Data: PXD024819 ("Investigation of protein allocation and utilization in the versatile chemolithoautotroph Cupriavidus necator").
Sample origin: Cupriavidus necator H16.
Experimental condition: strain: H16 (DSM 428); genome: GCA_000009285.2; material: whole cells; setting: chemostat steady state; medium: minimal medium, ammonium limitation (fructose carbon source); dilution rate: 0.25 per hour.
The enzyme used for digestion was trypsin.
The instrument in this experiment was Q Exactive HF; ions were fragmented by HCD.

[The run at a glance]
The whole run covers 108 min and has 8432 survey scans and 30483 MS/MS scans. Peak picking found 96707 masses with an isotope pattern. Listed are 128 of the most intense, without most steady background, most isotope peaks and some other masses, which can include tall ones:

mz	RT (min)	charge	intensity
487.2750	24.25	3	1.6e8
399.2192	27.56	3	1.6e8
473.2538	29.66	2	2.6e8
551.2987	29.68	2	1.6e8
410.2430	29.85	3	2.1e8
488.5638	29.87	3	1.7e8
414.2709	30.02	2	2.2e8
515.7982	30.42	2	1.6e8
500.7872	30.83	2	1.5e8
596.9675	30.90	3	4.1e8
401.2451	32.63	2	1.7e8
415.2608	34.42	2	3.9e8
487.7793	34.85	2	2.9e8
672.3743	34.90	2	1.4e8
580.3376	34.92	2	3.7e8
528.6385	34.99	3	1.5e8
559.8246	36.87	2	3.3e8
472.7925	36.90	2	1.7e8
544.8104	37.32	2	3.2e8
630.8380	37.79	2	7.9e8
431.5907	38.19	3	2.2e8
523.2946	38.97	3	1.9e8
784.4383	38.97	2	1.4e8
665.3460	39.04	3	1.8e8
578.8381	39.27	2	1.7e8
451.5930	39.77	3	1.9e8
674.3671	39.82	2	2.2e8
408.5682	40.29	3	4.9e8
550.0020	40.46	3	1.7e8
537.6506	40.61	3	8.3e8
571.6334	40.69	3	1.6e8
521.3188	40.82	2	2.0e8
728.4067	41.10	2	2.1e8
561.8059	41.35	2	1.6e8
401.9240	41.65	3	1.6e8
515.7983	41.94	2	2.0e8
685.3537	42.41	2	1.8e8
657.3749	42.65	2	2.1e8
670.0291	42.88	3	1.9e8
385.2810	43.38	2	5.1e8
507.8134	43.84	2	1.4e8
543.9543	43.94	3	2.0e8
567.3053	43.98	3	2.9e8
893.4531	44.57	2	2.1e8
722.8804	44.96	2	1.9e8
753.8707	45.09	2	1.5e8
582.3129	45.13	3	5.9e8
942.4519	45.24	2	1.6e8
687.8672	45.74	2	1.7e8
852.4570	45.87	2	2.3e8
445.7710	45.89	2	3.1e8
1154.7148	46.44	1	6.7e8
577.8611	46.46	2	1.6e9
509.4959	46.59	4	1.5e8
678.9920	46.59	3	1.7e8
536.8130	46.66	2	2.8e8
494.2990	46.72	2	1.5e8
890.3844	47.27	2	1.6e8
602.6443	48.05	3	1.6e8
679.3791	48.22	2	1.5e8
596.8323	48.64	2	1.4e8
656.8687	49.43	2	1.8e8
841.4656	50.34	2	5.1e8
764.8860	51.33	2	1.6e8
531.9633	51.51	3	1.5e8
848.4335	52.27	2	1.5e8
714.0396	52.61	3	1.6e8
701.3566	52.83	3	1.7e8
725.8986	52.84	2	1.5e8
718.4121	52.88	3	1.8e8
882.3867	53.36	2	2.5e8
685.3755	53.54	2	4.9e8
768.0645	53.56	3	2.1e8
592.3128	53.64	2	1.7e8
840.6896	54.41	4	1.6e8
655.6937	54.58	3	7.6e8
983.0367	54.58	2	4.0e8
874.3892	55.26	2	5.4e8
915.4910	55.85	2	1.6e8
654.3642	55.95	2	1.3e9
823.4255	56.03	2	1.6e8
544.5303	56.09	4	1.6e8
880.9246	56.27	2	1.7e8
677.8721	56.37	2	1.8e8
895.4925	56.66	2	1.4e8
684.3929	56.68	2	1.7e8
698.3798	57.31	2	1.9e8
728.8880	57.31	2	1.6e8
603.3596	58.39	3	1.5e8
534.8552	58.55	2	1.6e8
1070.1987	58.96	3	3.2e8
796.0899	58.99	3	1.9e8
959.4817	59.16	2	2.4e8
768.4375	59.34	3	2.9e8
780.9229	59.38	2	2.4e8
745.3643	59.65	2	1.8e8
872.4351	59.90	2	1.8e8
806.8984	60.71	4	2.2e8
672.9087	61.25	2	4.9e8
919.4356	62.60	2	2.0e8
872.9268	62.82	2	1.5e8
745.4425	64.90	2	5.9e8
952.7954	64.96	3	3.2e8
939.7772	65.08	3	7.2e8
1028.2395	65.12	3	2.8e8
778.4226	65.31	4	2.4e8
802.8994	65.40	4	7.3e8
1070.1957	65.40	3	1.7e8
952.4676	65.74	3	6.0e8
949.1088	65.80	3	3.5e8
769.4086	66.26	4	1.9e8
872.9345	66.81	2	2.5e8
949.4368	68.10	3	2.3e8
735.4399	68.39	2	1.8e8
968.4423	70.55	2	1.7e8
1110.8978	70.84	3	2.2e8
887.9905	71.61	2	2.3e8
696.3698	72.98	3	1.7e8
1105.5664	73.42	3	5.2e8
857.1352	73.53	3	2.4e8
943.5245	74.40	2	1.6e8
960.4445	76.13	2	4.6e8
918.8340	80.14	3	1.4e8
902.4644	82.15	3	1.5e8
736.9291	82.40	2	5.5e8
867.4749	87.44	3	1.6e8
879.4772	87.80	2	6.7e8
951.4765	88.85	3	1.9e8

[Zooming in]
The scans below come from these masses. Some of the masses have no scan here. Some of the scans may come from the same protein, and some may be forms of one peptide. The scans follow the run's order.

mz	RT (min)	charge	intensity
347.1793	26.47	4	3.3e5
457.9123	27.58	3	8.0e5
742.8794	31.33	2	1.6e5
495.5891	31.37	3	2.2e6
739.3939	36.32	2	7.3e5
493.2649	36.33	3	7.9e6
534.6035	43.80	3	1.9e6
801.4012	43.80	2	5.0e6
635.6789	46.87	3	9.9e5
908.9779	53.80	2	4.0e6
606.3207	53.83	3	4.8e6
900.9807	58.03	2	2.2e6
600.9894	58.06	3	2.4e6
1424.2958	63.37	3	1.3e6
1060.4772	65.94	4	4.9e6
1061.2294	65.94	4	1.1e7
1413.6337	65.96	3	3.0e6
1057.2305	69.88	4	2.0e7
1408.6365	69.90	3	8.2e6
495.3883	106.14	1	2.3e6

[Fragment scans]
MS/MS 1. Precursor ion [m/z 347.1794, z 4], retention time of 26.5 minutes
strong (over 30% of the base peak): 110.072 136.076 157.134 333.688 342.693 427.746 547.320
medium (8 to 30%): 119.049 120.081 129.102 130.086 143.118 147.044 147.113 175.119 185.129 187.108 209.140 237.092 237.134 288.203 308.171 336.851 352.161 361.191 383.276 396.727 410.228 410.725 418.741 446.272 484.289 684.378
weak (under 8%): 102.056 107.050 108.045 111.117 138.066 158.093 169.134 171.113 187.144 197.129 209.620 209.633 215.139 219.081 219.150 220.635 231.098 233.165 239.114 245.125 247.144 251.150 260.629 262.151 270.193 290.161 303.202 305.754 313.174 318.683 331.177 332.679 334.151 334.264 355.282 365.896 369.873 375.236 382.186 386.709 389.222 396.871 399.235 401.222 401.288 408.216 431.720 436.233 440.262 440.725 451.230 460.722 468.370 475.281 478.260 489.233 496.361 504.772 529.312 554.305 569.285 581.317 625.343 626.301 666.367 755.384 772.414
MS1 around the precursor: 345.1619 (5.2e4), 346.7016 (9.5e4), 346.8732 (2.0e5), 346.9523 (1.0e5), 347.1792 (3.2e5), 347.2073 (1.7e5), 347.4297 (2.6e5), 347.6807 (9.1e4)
Peak labels: 110.072 imm. H; 120.081 imm. F; 129.102 y1-H2O+; 130.086 y1-NH3+; 136.076 imm. Y; 147.113 y1+; 220.635 y4++; 303.202 y3+; 313.174 y6++; 336.851 y9+++; 352.161 int(DVH); 369.873 y10+++; 386.709 y7++; 408.216 y11+++; 440.262 y4+; 451.230 int(DVHV); 504.772 y9++; 554.305 y5+; 625.343 y6+; 755.384 y7-NH3+; 772.414 y7+
Proposed peptides:
1) YDVHVFANHGVK 99%
From: DNA polymerase I (polA, Q0K851)

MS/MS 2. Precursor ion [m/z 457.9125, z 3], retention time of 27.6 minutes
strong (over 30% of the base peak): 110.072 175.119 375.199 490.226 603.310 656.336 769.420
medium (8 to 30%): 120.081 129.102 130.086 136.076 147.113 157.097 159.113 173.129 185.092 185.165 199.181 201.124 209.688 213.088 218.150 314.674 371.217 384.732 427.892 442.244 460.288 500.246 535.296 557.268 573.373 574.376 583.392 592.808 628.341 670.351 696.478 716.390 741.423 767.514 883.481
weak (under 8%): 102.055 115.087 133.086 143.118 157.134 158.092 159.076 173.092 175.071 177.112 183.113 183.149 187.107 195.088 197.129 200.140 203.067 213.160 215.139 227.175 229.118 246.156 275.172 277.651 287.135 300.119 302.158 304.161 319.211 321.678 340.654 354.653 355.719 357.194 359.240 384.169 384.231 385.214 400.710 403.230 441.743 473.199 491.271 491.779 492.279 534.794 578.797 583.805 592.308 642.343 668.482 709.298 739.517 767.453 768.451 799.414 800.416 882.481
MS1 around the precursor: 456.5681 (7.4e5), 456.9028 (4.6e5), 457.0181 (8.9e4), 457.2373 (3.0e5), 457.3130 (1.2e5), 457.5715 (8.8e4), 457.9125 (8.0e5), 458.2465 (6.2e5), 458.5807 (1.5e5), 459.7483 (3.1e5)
Peak labels: 102.055 imm. E; 158.092 y1-NH3+; 175.119 y1+; 201.124 a2+; 229.118 b2+; 287.135 y2-NH3+; 302.158 y5++; 304.161 y2+; 375.199 y3+; 473.199 y4-NH3+; 490.226 y4+; 500.246 b4+; 557.268 b5+; 603.310 y5+; 628.341 a6+; 656.336 b6+; 716.390 y6+; 741.423 a7+; 769.420 b7+
Proposed peptides:
1) VERN[+0.9840]GVLIDAER 98%
From: DNA polymerase I (polA, Q0K851)

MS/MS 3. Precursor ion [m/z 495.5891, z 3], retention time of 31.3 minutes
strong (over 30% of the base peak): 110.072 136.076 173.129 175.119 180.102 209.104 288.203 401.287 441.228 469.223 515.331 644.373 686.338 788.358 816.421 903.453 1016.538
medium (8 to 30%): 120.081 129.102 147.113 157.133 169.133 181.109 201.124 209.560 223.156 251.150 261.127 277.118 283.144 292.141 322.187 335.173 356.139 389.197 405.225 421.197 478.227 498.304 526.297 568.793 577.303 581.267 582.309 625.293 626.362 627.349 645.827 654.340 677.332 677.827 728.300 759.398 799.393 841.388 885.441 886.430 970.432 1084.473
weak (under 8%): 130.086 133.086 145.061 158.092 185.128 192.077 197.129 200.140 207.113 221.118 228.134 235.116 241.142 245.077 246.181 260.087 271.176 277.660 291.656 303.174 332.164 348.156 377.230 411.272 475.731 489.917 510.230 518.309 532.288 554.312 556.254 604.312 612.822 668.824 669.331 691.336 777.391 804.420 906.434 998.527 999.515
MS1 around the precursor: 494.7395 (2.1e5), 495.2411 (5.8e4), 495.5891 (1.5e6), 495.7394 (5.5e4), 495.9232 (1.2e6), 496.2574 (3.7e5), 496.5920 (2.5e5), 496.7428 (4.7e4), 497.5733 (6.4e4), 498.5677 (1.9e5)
Peak labels: 110.072 imm. H; 145.061 int(SG); 158.092 y1-NH3+; 173.129 int(IS-CO); 175.119 y1+; 181.109 int(AH-CO); 197.129 b2-CH4SO+; 200.140 int(NL-CO); 201.124 int(IS); 209.104 int(AH); 223.156 int(HI-CO); 228.134 int(NL); 235.116 b4++; 245.077 int(DE); 251.150 int(HI); 260.087 int(SGD); 261.127 b2+; 271.176 y2-NH3+; 288.203 y2+; 291.656 b5++; 322.187 int(AHI); 332.164 b3+; 335.173 b6++; 356.139 int(M[+15.9949]AH); 401.287 y3+; 405.225 b4-CH4SO+; 421.197 b8++; 441.228 a4+; 469.223 b4+; 489.917 precursor-NH3+++; 498.304 y4-NH3+; 515.331 y4+; 518.309 b5-CH4SO+; 554.312 a5+; 568.793 y10-NH3++; 577.303 y10++; 582.309 b5+; 604.312 y11-NH3++; 612.822 y11++; 626.362 y5-H2O+; 627.349 y5-NH3+; 644.373 y5+; 654.340 y12-CH4SO++; 677.332 y12-H2O++; 677.827 y12-NH3++; 686.338 y12++; 759.398 y6+; 777.391 b8-CH4SO+; 799.393 y7-NH3+; 816.421 y7+; 841.388 b8+; 885.441 y8-H2O+; 886.430 y8-NH3+; 903.453 y8+; 906.434 b9-CH4SO+; 970.432 b9+; 998.527 y9-H2O+; 999.515 y9-NH3+; 1016.538 y9+; 1084.473 b10+
Proposed peptides:
1) IM[+15.9949]AHISGDENLLR 99%
From: DNA polymerase I (polA, Q0K851)

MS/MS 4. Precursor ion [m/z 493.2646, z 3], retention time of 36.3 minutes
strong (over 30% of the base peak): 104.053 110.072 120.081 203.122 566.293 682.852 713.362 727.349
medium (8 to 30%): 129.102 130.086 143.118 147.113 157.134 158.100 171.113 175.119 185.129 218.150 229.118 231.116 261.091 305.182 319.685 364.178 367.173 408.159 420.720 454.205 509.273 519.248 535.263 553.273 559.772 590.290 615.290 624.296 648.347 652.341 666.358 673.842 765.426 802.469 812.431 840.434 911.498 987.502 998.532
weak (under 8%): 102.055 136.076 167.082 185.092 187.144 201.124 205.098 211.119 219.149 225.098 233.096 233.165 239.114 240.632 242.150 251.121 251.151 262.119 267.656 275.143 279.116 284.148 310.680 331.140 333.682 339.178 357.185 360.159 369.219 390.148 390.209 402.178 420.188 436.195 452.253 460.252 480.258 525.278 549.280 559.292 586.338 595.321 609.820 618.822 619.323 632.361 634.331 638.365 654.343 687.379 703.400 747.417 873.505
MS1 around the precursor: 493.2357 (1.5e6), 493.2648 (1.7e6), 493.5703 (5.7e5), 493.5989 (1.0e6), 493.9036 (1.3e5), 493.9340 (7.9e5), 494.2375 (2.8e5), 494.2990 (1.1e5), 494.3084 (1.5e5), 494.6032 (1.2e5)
Peak labels: 110.072 imm. H; 120.081 imm. F; 129.102 y1-H2O+; 130.086 y1-NH3+; 143.118 a2+; 147.113 y1+; 171.113 b2+; 201.124 y2-NH3+; 205.098 int(FG); 211.119 int(TH-CO); 218.150 y2+; 225.098 int(HS); 239.114 int(TH); 240.632 b5++; 242.150 b3+; 262.119 int(FGG); 275.143 b6-H2O++; 284.148 b6++; 305.182 y3+; 333.682 b7++; 357.185 y7++; 367.173 int(GATH); 452.253 y4+; 480.258 b5+; 509.273 y5+; 549.280 b6-H2O+; 559.292 y11-H2O++; 566.293 y6+; 609.820 y12-H2O++; 618.822 y12++; 619.323 y12++ iso1; 638.365 a7+; 648.347 b7-H2O+; 654.343 y13++; 666.358 b7+; 673.842 y14-H2O++; 682.852 y14++; 713.362 y7+; 747.417 b8-H2O+; 765.426 b8+; 812.431 y8+; 911.498 y9+; 998.532 y10+
Proposed peptides:
1) LGATHSVVFGGFSAK 99%
From: Acetyl-coenzyme A synthetase (acsA, P31638)
Looks chimeric with: IAVAIGDVTK (2+), giving 185.129 b2+; 632.361 y6+; 703.400 y7+; 802.469 y8+; 873.505 y9+

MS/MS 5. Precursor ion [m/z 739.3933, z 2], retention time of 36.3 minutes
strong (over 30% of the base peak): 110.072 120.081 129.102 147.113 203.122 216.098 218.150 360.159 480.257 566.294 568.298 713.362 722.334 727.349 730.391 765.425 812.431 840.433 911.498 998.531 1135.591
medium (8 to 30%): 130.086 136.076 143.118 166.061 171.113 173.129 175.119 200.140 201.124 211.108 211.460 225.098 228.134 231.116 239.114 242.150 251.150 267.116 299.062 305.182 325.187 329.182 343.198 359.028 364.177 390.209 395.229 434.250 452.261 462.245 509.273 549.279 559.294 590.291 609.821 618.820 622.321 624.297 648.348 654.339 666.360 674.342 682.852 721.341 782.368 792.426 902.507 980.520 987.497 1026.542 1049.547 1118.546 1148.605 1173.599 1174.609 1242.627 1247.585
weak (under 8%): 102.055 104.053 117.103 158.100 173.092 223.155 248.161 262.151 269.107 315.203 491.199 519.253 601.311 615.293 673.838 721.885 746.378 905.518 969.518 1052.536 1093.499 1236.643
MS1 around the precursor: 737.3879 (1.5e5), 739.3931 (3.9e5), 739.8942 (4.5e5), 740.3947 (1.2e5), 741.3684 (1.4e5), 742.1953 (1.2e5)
The same neutral mass as scan 4, at another charge and at about the same time. Recurring here: that scan's y6+, y7+, y8+, y9+, y10+, y12++, y13++ and y14++.
Peak labels: 110.072 imm. H; 120.081 imm. F; 129.102 y1-H2O+; 130.086 y1-NH3+; 143.118 a2+; 147.113 y1+; 171.113 b2+; 173.092 int(AT); 200.140 y2-H2O+; 201.124 y2-NH3+; 218.150 y2+; 225.098 int(HS); 239.114 int(TH); 242.150 b3+; 305.182 y3+; 315.203 a4+; 325.187 b4-H2O+; 343.198 b4+; 452.261 a5+; 462.245 b5-H2O+; 480.257 b5+; 509.273 y5+; 549.279 b6-H2O+; 559.294 y11-H2O++; 566.294 y6+; 568.298 y11++; 609.821 y12-H2O++; 618.820 y12++; 648.348 b7-H2O+; 654.339 y13++; 666.360 b7+; 674.342 y14-NH3++; 682.852 y14++; 713.362 y7+; 730.391 precursor-H2O++; 765.425 b8+; 812.431 y8+; 911.498 y9+; 969.518 b10+; 980.520 y10-H2O+; 998.531 y10+; 1026.542 b11+; 1135.591 y11+; 1173.599 b12+; 1174.609 b12+ iso1; 1236.643 y12+; 1242.627 b13-H2O+
Proposed peptides:
1) LGATHSVVFGGFSAK 99%
From: Acetyl-coenzyme A synthetase (acsA, P31638)

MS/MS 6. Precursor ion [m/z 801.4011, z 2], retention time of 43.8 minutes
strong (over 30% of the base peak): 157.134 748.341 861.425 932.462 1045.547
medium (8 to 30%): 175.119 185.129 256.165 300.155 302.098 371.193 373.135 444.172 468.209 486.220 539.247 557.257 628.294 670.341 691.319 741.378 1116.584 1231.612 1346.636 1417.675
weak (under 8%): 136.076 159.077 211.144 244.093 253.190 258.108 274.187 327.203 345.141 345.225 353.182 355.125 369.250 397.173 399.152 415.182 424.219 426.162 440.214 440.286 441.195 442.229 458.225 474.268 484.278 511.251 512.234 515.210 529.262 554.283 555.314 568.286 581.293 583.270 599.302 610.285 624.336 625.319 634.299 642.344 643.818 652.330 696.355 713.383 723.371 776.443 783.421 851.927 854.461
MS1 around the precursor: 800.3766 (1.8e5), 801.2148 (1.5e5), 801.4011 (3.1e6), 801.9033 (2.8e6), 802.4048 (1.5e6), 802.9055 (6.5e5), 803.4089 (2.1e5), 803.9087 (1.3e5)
Peak labels: 157.134 a2+; 175.119 y1+; 185.129 b2+; 256.165 b3+; 274.187 y2+; 300.155 int(IAD); 302.098 int(ADD); 345.225 y3+; 353.182 b4-H2O+; 369.250 int(ALAL); 371.193 b4+; 373.135 int(ADDA); 415.182 int(IADD); 458.225 y9-NH3++; 468.209 b5-H2O+; 474.268 y4+; 486.220 b5+; 529.262 a6+; 539.247 b6-H2O+; 557.257 b6+; 634.299 y5+; 642.344 a7+; 652.330 b7-H2O+; 670.341 b7+; 691.319 y6+; 713.383 a8+; 723.371 b8-H2O+; 741.378 b8+; 748.341 y7+; 854.461 b9+; 861.425 y8+; 932.462 y9+; 1045.547 y10+; 1116.584 y11+; 1231.612 y12+; 1346.636 y13+; 1417.675 y14+
Proposed peptides:
1) AIADDALALGGC[+57.0215]EAVR 99%
From: Acetyl-coenzyme A synthetase (acsA, P31638)

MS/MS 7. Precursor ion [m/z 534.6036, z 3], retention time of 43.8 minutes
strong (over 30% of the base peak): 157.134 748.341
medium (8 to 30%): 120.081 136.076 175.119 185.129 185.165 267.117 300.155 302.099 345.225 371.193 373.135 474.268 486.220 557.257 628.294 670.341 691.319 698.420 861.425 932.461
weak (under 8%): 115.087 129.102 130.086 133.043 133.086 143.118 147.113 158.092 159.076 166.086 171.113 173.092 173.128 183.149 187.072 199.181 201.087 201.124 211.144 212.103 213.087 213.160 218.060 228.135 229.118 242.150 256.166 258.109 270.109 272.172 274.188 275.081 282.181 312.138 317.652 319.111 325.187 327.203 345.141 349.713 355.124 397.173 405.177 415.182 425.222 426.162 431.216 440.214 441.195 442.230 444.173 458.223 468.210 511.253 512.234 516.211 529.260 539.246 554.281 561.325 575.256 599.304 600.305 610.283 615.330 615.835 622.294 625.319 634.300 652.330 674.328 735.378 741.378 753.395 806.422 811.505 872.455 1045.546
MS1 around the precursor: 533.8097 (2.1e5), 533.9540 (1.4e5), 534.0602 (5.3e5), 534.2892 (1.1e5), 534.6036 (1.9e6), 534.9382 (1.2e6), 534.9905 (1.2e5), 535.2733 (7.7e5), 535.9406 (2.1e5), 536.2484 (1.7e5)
The same neutral mass as scan 6, in a different charge state and at about the same time. The peaks in common include that scan's y3+, y4+, y5+, y6+, y7+, y8+, y9+ and y10+.
Peak labels: 133.043 imm. C(cam); 143.118 int(LG-CO); 157.134 a2+; 158.092 y1-NH3+; 159.076 int(AD-CO); 171.113 int(LG); 173.092 int(EA-CO); 175.119 y1+; 185.129 b2+; 187.072 int(AD); 201.087 int(EA); 218.060 int(GC[+57.0215]); 228.135 int(LGG); 242.150 int(ALG); 256.166 b3+; 274.188 y2+; 275.081 int(GGC[+57.0215]); 300.155 int(IAD); 302.099 int(ADD); 317.652 y5++; 345.225 y3+; 371.193 b4+; 373.135 int(ADDA); 415.182 int(IADD); 431.216 y8++; 458.223 y9-NH3++; 468.210 b5-H2O+; 474.268 y4+; 486.220 b5+; 529.260 a6+; 539.246 b6-H2O+; 557.257 b6+; 634.300 y5+; 652.330 b7-H2O+; 670.341 b7+; 691.319 y6+; 741.378 b8+; 748.341 y7+; 861.425 y8+; 932.461 y9+; 1045.546 y10+
Proposed peptides:
1) AIADDALALGGC[+57.0215]EAVR 99%
From: Acetyl-coenzyme A synthetase (acsA, P31638)

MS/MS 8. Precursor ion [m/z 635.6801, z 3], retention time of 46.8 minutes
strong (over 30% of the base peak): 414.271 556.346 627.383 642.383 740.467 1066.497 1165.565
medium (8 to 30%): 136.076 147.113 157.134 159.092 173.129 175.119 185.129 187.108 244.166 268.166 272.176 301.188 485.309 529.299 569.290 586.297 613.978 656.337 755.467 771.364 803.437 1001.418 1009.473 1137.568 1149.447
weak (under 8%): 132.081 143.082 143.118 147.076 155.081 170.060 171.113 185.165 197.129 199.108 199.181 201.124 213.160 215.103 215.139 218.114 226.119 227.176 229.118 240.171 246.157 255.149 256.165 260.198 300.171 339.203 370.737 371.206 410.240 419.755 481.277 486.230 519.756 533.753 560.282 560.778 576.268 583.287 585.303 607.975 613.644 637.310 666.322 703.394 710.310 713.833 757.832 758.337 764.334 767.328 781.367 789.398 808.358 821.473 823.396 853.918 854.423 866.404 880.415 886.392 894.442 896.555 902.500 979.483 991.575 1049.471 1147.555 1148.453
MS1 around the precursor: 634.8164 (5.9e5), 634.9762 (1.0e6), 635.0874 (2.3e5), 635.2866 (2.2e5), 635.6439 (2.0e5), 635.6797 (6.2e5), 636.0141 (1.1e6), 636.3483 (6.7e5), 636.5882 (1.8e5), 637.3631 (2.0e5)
Peak labels: 143.082 int(AA); 143.118 int(GI-CO); 147.113 y1+; 155.081 int(PG); 157.134 int(LA-CO); 159.092 imm. W; 171.113 int(GI); 173.129 int(SL-CO); 185.129 int(LA); 185.165 int(VI-CO); 201.124 int(SL); 213.160 int(VI); 226.119 int(APG); 229.118 int(LD); 256.165 int(IAA); 260.198 y2+; 268.166 int(PGI); 272.176 a2+; 300.171 b2+; 339.203 int(APGI); 370.737 y8++; 371.206 b3+; 414.271 y4+; 485.309 y5+; 533.753 b10++; 556.346 y6+; 583.287 b11++; 627.383 y7+; 637.310 b5+; 703.394 y15++; 740.467 y8+; 781.367 b7+; 803.437 y17++; 894.442 b8+; 896.555 y10+; 1009.473 b9+; 1066.497 b10+; 1137.568 a11+; 1147.555 b11-H2O+; 1165.565 b11+
Proposed peptides:
1) WLAEHGSLDGVIAAAPGIK 99%
From: DNA polymerase I (polA, Q0K851)
Looks chimeric with: DVRDVADDDM[+15.9949]ILDIGPK (3+), giving 215.103 b2+; 244.166 y2+; 301.188 y3+; 486.230 b4+; 529.299 y5+; 585.303 b5+; 642.383 y6+; 656.337 b6+; 755.467 y7+; 771.364 b7+; 886.392 b8+; 902.500 y8+; 1001.418 b9+; 1148.453 b10+

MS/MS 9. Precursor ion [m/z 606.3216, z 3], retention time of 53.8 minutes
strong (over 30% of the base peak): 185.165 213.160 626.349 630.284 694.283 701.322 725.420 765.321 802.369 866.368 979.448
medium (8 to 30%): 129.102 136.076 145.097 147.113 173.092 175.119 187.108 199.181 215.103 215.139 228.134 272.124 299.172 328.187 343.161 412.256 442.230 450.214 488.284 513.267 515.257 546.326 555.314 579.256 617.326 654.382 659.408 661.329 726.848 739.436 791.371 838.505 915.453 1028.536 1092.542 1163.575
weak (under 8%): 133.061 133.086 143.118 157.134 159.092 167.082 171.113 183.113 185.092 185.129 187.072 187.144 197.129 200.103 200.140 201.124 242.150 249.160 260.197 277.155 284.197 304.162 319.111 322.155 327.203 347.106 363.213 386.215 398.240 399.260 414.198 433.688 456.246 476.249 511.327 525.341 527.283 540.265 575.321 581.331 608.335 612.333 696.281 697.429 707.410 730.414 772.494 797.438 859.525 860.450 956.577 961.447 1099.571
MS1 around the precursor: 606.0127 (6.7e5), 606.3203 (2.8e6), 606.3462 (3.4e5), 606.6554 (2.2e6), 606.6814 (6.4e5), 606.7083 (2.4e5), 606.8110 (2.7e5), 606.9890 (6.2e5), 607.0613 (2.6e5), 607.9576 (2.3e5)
Peak labels: 175.119 y1+; 185.165 a2+; 213.160 b2+; 228.134 int(VGA); 242.150 int(AVA); 272.124 int(DVG); 284.197 int(VAL); 299.172 int(GAVA); 322.155 y2+; 327.203 int(VGAV); 328.187 b3+; 343.161 int(DVGA); 386.215 y3-CH4SO+; 399.260 int(ALIT); 433.688 y7++; 450.214 y3+; 515.257 y4-CH4SO+; 555.314 b6+; 579.256 y4+; 630.284 y5-CH4SO+; 654.382 b7+; 694.283 y5+; 697.429 a8+; 701.322 y6-CH4SO+; 707.410 b8-H2O+; 725.420 b8+; 765.321 y6+; 802.369 y7-CH4SO+; 838.505 b9+; 866.368 y7+; 915.453 y8-CH4SO+; 961.447 y8-H2O+; 979.448 y8+; 1028.536 y9-CH4SO+; 1092.542 y9+; 1099.571 y10-CH4SO+; 1163.575 y10+
Proposed peptides:
1) LVDVGAVALITADEQM[+15.9949]R 99%
From: Acetyl-coenzyme A synthetase (acsA, P31638)
Looks chimeric with: LYAQVAVDPSLIGGVSVK (3+), giving 147.113 y1+; 277.155 b2+; 476.249 b4+; 546.326 y6+; 575.321 b5+; 659.408 y7+; 772.494 y8+; 859.525 y9+; 860.450 b8+; 956.577 y10+

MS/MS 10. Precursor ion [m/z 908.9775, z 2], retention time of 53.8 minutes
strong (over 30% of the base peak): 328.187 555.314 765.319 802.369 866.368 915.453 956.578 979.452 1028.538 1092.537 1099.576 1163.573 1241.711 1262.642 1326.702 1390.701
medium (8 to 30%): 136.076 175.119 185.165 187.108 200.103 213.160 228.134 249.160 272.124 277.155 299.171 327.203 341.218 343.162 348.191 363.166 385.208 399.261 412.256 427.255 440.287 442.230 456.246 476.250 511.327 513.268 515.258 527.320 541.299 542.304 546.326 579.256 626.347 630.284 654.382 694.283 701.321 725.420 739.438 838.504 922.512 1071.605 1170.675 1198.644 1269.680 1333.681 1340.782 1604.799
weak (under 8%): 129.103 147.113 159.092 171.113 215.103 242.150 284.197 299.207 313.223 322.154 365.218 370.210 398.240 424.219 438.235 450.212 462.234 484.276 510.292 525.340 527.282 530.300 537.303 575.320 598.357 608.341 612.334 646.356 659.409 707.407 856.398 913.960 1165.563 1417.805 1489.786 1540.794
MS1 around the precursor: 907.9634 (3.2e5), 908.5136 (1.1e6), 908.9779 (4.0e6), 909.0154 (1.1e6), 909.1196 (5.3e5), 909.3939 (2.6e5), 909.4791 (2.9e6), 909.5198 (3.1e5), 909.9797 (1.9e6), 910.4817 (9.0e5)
The same neutral mass as scan 9, in a different charge state and at about the same time. Shared peaks include that scan's y3+, y4+, y5+, y6+, y7+, y8+, y9+ and y10+.
Peak labels: 171.113 int(AV); 175.119 y1+; 185.165 a2+; 187.108 int(VD-CO); 213.160 b2+; 215.103 int(VD); 228.134 int(VGA); 242.150 int(AVA); 272.124 int(DVG); 284.197 int(VAL); 299.171 int(GAVA); 322.154 y2+; 327.203 int(VGAV); 328.187 b3+; 343.162 int(DVGA); 399.261 a4+; 427.255 b4+; 450.212 y3+; 484.276 b5+; 515.258 y4-CH4SO+; 527.320 a6+; 537.303 b6-H2O+; 555.314 b6+; 579.256 y4+; 630.284 y5-CH4SO+; 654.382 b7+; 694.283 y5+; 701.321 y6-CH4SO+; 707.407 b8-H2O+; 725.420 b8+; 765.319 y6+; 802.369 y7-CH4SO+; 838.504 b9+; 866.368 y7+; 915.453 y8-CH4SO+; 979.452 y8+; 1028.538 y9-CH4SO+; 1092.537 y9+; 1099.576 y10-CH4SO+; 1163.573 y10+; 1198.644 y11-CH4SO+; 1262.642 y11+; 1269.680 y12-CH4SO+; 1326.702 y13-CH4SO+; 1333.681 y12+; 1390.701 y13+; 1540.794 y15-CH4SO+; 1604.799 y15+
Proposed peptides:
1) LVDVGAVALITADEQM[+15.9949]R 99%
From: Acetyl-coenzyme A synthetase (acsA, P31638)
Looks chimeric with: LYAQVAVDPSLIGGVSVK (2+), giving 147.113 y1+; 277.155 b2+; 348.191 b3+; 476.250 b4+; 546.326 y6+; 575.320 b5+; 646.356 b6+; 659.409 y7+; 956.578 y10+; 1071.605 y11+; 1170.675 y12+; 1241.711 y13+; 1340.782 y14+

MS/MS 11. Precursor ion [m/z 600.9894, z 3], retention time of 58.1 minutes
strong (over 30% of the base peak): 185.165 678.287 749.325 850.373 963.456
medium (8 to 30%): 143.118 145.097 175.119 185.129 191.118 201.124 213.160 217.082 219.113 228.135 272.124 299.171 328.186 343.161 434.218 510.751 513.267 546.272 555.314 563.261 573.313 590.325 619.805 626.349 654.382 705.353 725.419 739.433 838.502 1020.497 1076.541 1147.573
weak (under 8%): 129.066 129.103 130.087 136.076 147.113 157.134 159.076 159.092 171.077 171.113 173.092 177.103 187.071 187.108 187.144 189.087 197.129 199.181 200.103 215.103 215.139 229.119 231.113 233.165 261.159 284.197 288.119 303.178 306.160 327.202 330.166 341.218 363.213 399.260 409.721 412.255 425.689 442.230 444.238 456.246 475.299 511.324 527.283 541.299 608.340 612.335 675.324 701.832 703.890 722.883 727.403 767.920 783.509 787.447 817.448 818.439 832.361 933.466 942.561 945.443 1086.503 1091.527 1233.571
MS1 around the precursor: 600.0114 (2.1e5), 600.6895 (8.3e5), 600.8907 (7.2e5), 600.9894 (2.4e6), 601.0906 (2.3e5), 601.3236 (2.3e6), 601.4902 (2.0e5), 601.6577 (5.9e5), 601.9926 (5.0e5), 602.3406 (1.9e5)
Relative to scan 10, this peptide measures about 15.99 Da lighter. The peaks in common include scan 10's b2+, b3+, b6+, b7+, b8+, b9+ and y1+. Shifted by that mass: scan 10's y2+ to 306.160, y3+ to 434.218, y4+ to 563.261, y5+ to 678.287, y6+ to 749.325.
Peak labels: 129.066 int(GA); 143.118 int(AV-CO); 145.097 int(TA-CO); 157.134 int(AL-CO); 159.076 int(AD-CO); 171.113 int(AV); 173.092 int(TA); 175.119 y1+; 185.129 int(AL); 185.165 a2+; 187.071 int(AD); 187.108 int(VD-CO); 187.144 int(IT-CO); 197.129 int(IT-H2O); 213.160 b2+; 215.103 int(VD); 215.139 int(IT); 228.135 int(VGA); 272.124 int(DVG); 284.197 int(VAL); 288.119 int(TAD); 299.171 int(GAVA); 306.160 y2+; 327.202 int(VGAV); 328.186 b3+; 343.161 int(DVGA); 399.260 int(ALIT); 425.689 y7++; 434.218 y3+; 555.314 b6+; 563.261 y4+; 654.382 b7+; 678.287 y5+; 725.419 b8+; 749.325 y6+; 832.361 y7-H2O+; 838.502 b9+; 850.373 y7+; 945.443 y8-H2O+; 963.456 y8+; 1076.541 y9+; 1147.573 y10+
Proposed peptides:
1) LVDVGAVALITADEQMR 99%
From: Acetyl-coenzyme A synthetase (acsA, P31638)

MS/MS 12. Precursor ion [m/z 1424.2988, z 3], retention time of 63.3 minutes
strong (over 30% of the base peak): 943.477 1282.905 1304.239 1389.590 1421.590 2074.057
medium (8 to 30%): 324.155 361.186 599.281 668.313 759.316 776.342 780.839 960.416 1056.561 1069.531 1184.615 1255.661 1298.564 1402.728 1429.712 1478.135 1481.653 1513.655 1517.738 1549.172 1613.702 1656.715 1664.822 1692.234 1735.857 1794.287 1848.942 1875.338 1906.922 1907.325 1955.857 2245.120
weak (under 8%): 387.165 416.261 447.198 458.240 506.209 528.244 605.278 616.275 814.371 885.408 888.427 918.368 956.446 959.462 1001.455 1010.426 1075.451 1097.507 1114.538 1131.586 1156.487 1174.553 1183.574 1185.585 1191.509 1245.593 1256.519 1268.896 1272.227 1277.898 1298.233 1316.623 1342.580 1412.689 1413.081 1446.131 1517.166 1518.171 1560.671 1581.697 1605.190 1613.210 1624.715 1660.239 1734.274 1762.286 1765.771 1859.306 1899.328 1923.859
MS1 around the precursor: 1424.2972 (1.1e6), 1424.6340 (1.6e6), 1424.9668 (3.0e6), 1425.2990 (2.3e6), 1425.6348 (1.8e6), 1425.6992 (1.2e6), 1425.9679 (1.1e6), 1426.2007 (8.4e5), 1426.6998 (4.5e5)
Peak labels: 324.155 int(PPE); 361.186 b3+; 447.198 y3-NH3+; 458.240 b4+; 528.244 int(PPEGF); 599.281 int(PPEGFA); 616.275 y9++; 668.313 y5+; 780.839 y12++; 888.427 b8+; 918.368 y14++; 959.462 b9+; 960.416 y7+; 1010.426 y16++; 1075.451 y8+; 1174.553 b11+; 1191.509 y19++; 1245.593 b12+; 1304.239 y34+++; 1316.623 b13+; 1342.580 y10-H2O+; 1389.590 y23-CH4SO++; 1412.689 b14-NH3+; 1413.081 y23-NH3++; 1421.590 y23++; 1429.712 b14+; 1446.131 y24-CH4SO++; 1478.135 y24++; 1481.653 y25-CH4SO++; 1513.655 y25++; 1517.166 y26-CH4SO++; 1549.172 y26++; 1560.671 y12+; 1613.210 y27++; 1613.702 y27++ iso1; 1624.715 y28-CH4SO++; 1656.715 y28++; 1660.239 y29-CH4SO++; 1692.234 y29++; 1762.286 y31-CH4SO++; 1765.771 y30++; 1794.287 y31++; 1875.338 y33-CH4SO++; 1907.325 y33++; 1923.859 y34-CH4SO++; 1955.857 y34++
Proposed peptides:
1) VFNPPEGFASQAAIPSM[+15.9949]EAYQALC[+57.0215]DEAERDYEGFW[+31.9898]AR 85%
From: Acetyl-coenzyme A synthetase (acsA, P31638)

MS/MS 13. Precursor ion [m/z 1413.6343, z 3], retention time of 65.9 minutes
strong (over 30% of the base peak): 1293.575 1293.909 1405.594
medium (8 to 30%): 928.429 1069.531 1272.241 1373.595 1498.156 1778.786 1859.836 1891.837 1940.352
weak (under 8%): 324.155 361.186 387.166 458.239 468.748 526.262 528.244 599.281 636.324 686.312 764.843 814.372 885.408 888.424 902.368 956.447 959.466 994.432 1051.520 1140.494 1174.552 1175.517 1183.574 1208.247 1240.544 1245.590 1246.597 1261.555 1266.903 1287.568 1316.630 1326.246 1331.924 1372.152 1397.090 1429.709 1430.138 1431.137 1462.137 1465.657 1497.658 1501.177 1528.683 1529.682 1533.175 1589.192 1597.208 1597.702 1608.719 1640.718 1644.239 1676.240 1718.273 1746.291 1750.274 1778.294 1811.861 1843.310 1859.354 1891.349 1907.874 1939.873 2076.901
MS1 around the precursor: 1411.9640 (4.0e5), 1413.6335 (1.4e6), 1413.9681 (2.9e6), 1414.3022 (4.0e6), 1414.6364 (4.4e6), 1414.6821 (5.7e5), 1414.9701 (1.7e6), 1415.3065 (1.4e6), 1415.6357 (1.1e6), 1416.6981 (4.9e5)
Compared with scan 12, the neutral mass is about 31.99 Da lighter. The peaks in common include scan 12's b3+, b4+, b8+, b9+, b11+, b12+, b13+ and b14+. Shifted by that mass, divided by the ion's charge: scan 12's y5+ to 636.324, y7+ to 928.429, y12+ to 1528.683, y12++ to 764.843, y14++ to 902.368.
Peak labels: 324.155 int(PPE); 361.186 b3+; 458.239 b4+; 528.244 int(PPEGF); 599.281 int(PPEGFA); 636.324 y5+; 764.843 y12++; 888.424 b8+; 902.368 y14++; 928.429 y7+; 959.466 b9+; 994.432 y16++; 1174.552 b11+; 1175.517 y19++; 1245.590 b12+; 1246.597 b12+ iso1; 1293.575 y34+++; 1293.909 y34+++ iso1; 1316.630 b13+; 1373.595 y23-CH4SO++; 1397.090 y23-NH3++; 1405.594 y23++; 1429.709 b14+; 1430.138 y24-CH4SO++; 1462.137 y24++; 1465.657 y25-CH4SO++; 1497.658 y25++; 1498.156 y25++ iso1; 1501.177 y26-CH4SO++; 1528.683 y12+; 1529.682 y12+ iso1; 1533.175 y26++; 1597.208 y27++; 1597.702 y27++ iso1; 1608.719 y28-CH4SO++; 1640.718 y28++; 1644.239 y29-CH4SO++; 1676.240 y29++; 1746.291 y31-CH4SO++; 1778.294 y31++; 1778.786 y31++ iso1; 1891.349 y33++; 1891.837 y33++ iso1; 1939.873 y34++
Proposed peptides:
1) VFNPPEGFASQAAIPSM[+15.9949]EAYQALC[+57.0215]DEAERDYEGFWAR 90%
From: Acetyl-coenzyme A synthetase (acsA, P31638)

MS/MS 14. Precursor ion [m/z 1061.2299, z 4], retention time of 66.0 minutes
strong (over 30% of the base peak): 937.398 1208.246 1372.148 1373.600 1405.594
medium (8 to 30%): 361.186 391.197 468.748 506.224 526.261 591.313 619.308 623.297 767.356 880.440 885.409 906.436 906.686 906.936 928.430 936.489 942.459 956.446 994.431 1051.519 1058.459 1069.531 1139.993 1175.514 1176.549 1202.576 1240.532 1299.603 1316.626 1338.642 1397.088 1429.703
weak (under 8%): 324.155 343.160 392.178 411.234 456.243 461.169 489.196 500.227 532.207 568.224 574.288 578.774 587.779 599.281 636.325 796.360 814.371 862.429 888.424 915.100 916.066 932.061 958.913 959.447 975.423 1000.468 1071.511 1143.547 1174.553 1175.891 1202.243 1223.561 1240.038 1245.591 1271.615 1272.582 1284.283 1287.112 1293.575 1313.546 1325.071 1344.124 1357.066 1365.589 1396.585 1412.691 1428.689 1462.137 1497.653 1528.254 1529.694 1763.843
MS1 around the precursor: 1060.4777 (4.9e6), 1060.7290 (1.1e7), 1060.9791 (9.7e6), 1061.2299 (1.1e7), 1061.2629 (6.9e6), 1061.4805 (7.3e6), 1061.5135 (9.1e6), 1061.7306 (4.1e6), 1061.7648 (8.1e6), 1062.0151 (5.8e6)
Peak labels: 324.155 int(PPE); 361.186 b3+; 461.169 int(PSM[+15.9949]E); 532.207 int(PSM[+15.9949]EA); 599.281 int(PPEGFA); 636.325 y5+; 888.424 b8+; 928.430 y7+; 937.398 y23+++; 958.913 y15++; 994.431 y16++; 1058.459 y17++; 1139.993 y18++; 1174.553 b11+; 1175.514 y19++; 1240.038 y20++; 1240.532 y20++ iso1; 1245.591 b12+; 1293.575 y34+++; 1299.603 b13-NH3+; 1313.546 y21++; 1316.626 b13+; 1325.071 y22-CH4SO++; 1357.066 y22++; 1373.600 y23-CH4SO++; 1396.585 y23-H2O++; 1397.088 y23-NH3++; 1405.594 y23++; 1412.691 b14-NH3+; 1429.703 b14+; 1462.137 y24++; 1497.653 y25++
Proposed peptides:
1) VFNPPEGFASQAAIPSM[+15.9949]EAYQALC[+57.0215]DEAERDYEGFWAR with an M+3 precursor 90%
From: Acetyl-coenzyme A synthetase (acsA, P31638)

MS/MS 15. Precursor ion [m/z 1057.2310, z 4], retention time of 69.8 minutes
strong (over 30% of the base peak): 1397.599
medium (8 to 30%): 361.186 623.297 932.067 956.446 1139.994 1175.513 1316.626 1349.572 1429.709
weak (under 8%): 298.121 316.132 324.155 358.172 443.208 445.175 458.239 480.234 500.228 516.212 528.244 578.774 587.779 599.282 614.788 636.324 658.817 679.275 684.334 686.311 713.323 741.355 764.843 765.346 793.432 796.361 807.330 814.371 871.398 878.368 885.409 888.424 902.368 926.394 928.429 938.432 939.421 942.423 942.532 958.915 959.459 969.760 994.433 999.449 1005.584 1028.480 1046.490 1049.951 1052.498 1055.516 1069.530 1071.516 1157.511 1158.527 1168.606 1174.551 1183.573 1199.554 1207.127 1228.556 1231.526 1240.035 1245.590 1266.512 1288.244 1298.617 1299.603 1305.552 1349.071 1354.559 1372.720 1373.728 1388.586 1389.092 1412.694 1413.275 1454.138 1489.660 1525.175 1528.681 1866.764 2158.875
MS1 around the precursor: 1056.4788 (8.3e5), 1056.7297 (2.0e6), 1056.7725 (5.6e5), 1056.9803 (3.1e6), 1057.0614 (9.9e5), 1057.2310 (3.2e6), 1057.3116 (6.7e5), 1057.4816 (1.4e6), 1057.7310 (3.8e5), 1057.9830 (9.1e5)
Peak labels: 298.121 int(PSM-H2O); 316.132 int(PSM); 324.155 int(PPE); 358.172 int(ASQA); 361.186 b3+; 445.175 int(PSME); 458.239 b4+; 516.212 int(PSMEA); 528.244 int(PPEGF); 599.282 int(PPEGFA); 636.324 y5+; 679.275 int(PSMEAY); 684.334 b6+; 741.355 b7+; 764.843 y12++; 765.346 y12++ iso1; 871.398 b8-NH3+; 888.424 b8+; 902.368 y14++; 928.429 y7+; 932.067 y23+++; 958.915 y15++; 959.459 b9+; 969.760 y24+++; 994.433 y16++; 1028.480 b10-H2O+; 1046.490 b10+; 1049.951 y17-NH3++; 1139.994 y18++; 1174.551 b11+; 1175.513 y19++; 1199.554 y9+; 1228.556 b12-NH3+; 1231.526 y20-NH3++; 1240.035 y20++; 1245.590 b12+; 1288.244 y34+++; 1298.617 b13-H2O+; 1299.603 b13-NH3+; 1305.552 y21++; 1316.626 b13+; 1349.071 y22++; 1349.572 y22++ iso1; 1388.586 y23-H2O++; 1389.092 y23-NH3++; 1397.599 y23++; 1412.694 b14-NH3+; 1429.709 b14+; 1454.138 y24++; 1489.660 y25++; 1525.175 y26++; 1528.681 y12+
Proposed peptides:
1) VFNPPEGFASQAAIPSMEAYQALC[+57.0215]DEAERDYEGFWAR with an M+3 precursor 99%
From: Acetyl-coenzyme A synthetase (acsA, P31638)

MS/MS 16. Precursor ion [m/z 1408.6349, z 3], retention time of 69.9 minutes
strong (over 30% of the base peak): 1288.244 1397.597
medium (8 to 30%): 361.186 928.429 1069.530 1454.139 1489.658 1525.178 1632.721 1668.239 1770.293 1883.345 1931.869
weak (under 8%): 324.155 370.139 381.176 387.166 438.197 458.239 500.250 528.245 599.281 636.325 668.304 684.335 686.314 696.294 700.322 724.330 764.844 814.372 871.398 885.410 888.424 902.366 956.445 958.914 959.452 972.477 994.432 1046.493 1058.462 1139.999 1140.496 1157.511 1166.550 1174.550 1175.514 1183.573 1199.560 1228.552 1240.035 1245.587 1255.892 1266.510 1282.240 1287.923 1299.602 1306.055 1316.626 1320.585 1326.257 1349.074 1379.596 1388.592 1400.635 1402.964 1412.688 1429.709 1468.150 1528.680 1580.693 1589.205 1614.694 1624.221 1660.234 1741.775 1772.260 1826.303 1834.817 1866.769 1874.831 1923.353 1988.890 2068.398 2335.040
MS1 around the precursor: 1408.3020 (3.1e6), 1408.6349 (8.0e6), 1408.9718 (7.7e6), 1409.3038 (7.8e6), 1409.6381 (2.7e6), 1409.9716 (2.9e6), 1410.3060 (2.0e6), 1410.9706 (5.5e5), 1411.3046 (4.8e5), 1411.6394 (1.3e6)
Peak labels: 324.155 int(PPE); 361.186 b3+; 381.176 int(PPEG); 438.197 int(NPPE); 458.239 b4+; 528.245 int(PPEGF); 599.281 int(PPEGFA); 636.325 y5+; 684.335 b6+; 700.322 y11++; 724.330 b7-NH3+; 764.844 y12++; 871.398 b8-NH3+; 888.424 b8+; 902.366 y14++; 928.429 y7+; 958.914 y15++; 994.432 y16++; 1046.493 b10+; 1058.462 y17++; 1139.999 y18++; 1140.496 y18++ iso1; 1174.550 b11+; 1175.514 y19++; 1199.560 y9+; 1228.552 b12-NH3+; 1240.035 y20++; 1245.587 b12+; 1288.244 y34+++; 1299.602 b13-NH3+; 1316.626 b13+; 1326.257 y35+++; 1349.074 y22++; 1388.592 y23-H2O++; 1397.597 y23++; 1412.688 b14-NH3+; 1429.709 b14+; 1454.139 y24++; 1489.658 y25++; 1525.178 y26++; 1528.680 y12+; 1580.693 y27-NH3++; 1589.205 y27++; 1624.221 y28-NH3++; 1632.721 y28++; 1668.239 y29++; 1741.775 y30++; 1770.293 y31++; 1826.303 y32-NH3++; 1834.817 y32++; 1874.831 y33-NH3++; 1883.345 y33++; 1923.353 y34-NH3++; 1931.869 y34++; 1988.890 y35++
Proposed peptides:
1) VFNPPEGFASQAAIPSMEAYQALC[+57.0215]DEAERDYEGFWAR with an M+1 precursor 99%
From: Acetyl-coenzyme A synthetase (acsA, P31638)

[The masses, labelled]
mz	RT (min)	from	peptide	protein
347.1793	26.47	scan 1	YDVHVFANHGVK	polA
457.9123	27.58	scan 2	VERN[+0.9840]GVLIDAER	polA
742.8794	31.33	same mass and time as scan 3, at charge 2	IM[+15.9949]AHISGDENLLR	polA
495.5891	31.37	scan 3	IM[+15.9949]AHISGDENLLR	polA
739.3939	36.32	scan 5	LGATHSVVFGGFSAK	acsA
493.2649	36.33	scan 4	LGATHSVVFGGFSAK	acsA
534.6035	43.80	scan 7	AIADDALALGGC[+57.0215]EAVR	acsA
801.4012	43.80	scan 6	AIADDALALGGC[+57.0215]EAVR	acsA
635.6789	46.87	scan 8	WLAEHGSLDGVIAAAPGIK	polA
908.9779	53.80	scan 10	LVDVGAVALITADEQM[+15.9949]R	acsA
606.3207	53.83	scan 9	LVDVGAVALITADEQM[+15.9949]R	acsA
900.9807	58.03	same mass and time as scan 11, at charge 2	LVDVGAVALITADEQMR	acsA
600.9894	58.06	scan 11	LVDVGAVALITADEQMR	acsA
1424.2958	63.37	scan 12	VFNPPEGFASQAAIPSM[+15.9949]EAYQALC[+57.0215]DEAERDYEGFW[+31.9898]AR	acsA
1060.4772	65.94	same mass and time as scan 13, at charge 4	VFNPPEGFASQAAIPSM[+15.9949]EAYQALC[+57.0215]DEAERDYEGFWAR	acsA
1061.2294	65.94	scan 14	VFNPPEGFASQAAIPSM[+15.9949]EAYQALC[+57.0215]DEAERDYEGFWAR with an M+3 precursor	acsA
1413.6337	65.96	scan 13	VFNPPEGFASQAAIPSM[+15.9949]EAYQALC[+57.0215]DEAERDYEGFWAR	acsA
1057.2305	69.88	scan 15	VFNPPEGFASQAAIPSMEAYQALC[+57.0215]DEAERDYEGFWAR with an M+3 precursor	acsA
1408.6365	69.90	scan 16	VFNPPEGFASQAAIPSMEAYQALC[+57.0215]DEAERDYEGFWAR with an M+1 precursor	acsA
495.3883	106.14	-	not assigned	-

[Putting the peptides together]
- Scans 1, 2, 3 and 8: 4 peptides of DNA polymerase I (polA, Q0K851). These scans cover residues 203-221, 434-445, 550-561 and 723-735 of its 938 residues.
- Scans 4, 5, 6, 7, 9, 10, 11, 12, 13, 14, 15 and 16: 4 peptides of Acetyl-coenzyme A synthetase (acsA, P31638). These scans cover residues 13-49, 161-175, 181-197 and 206-221 of its 660 residues.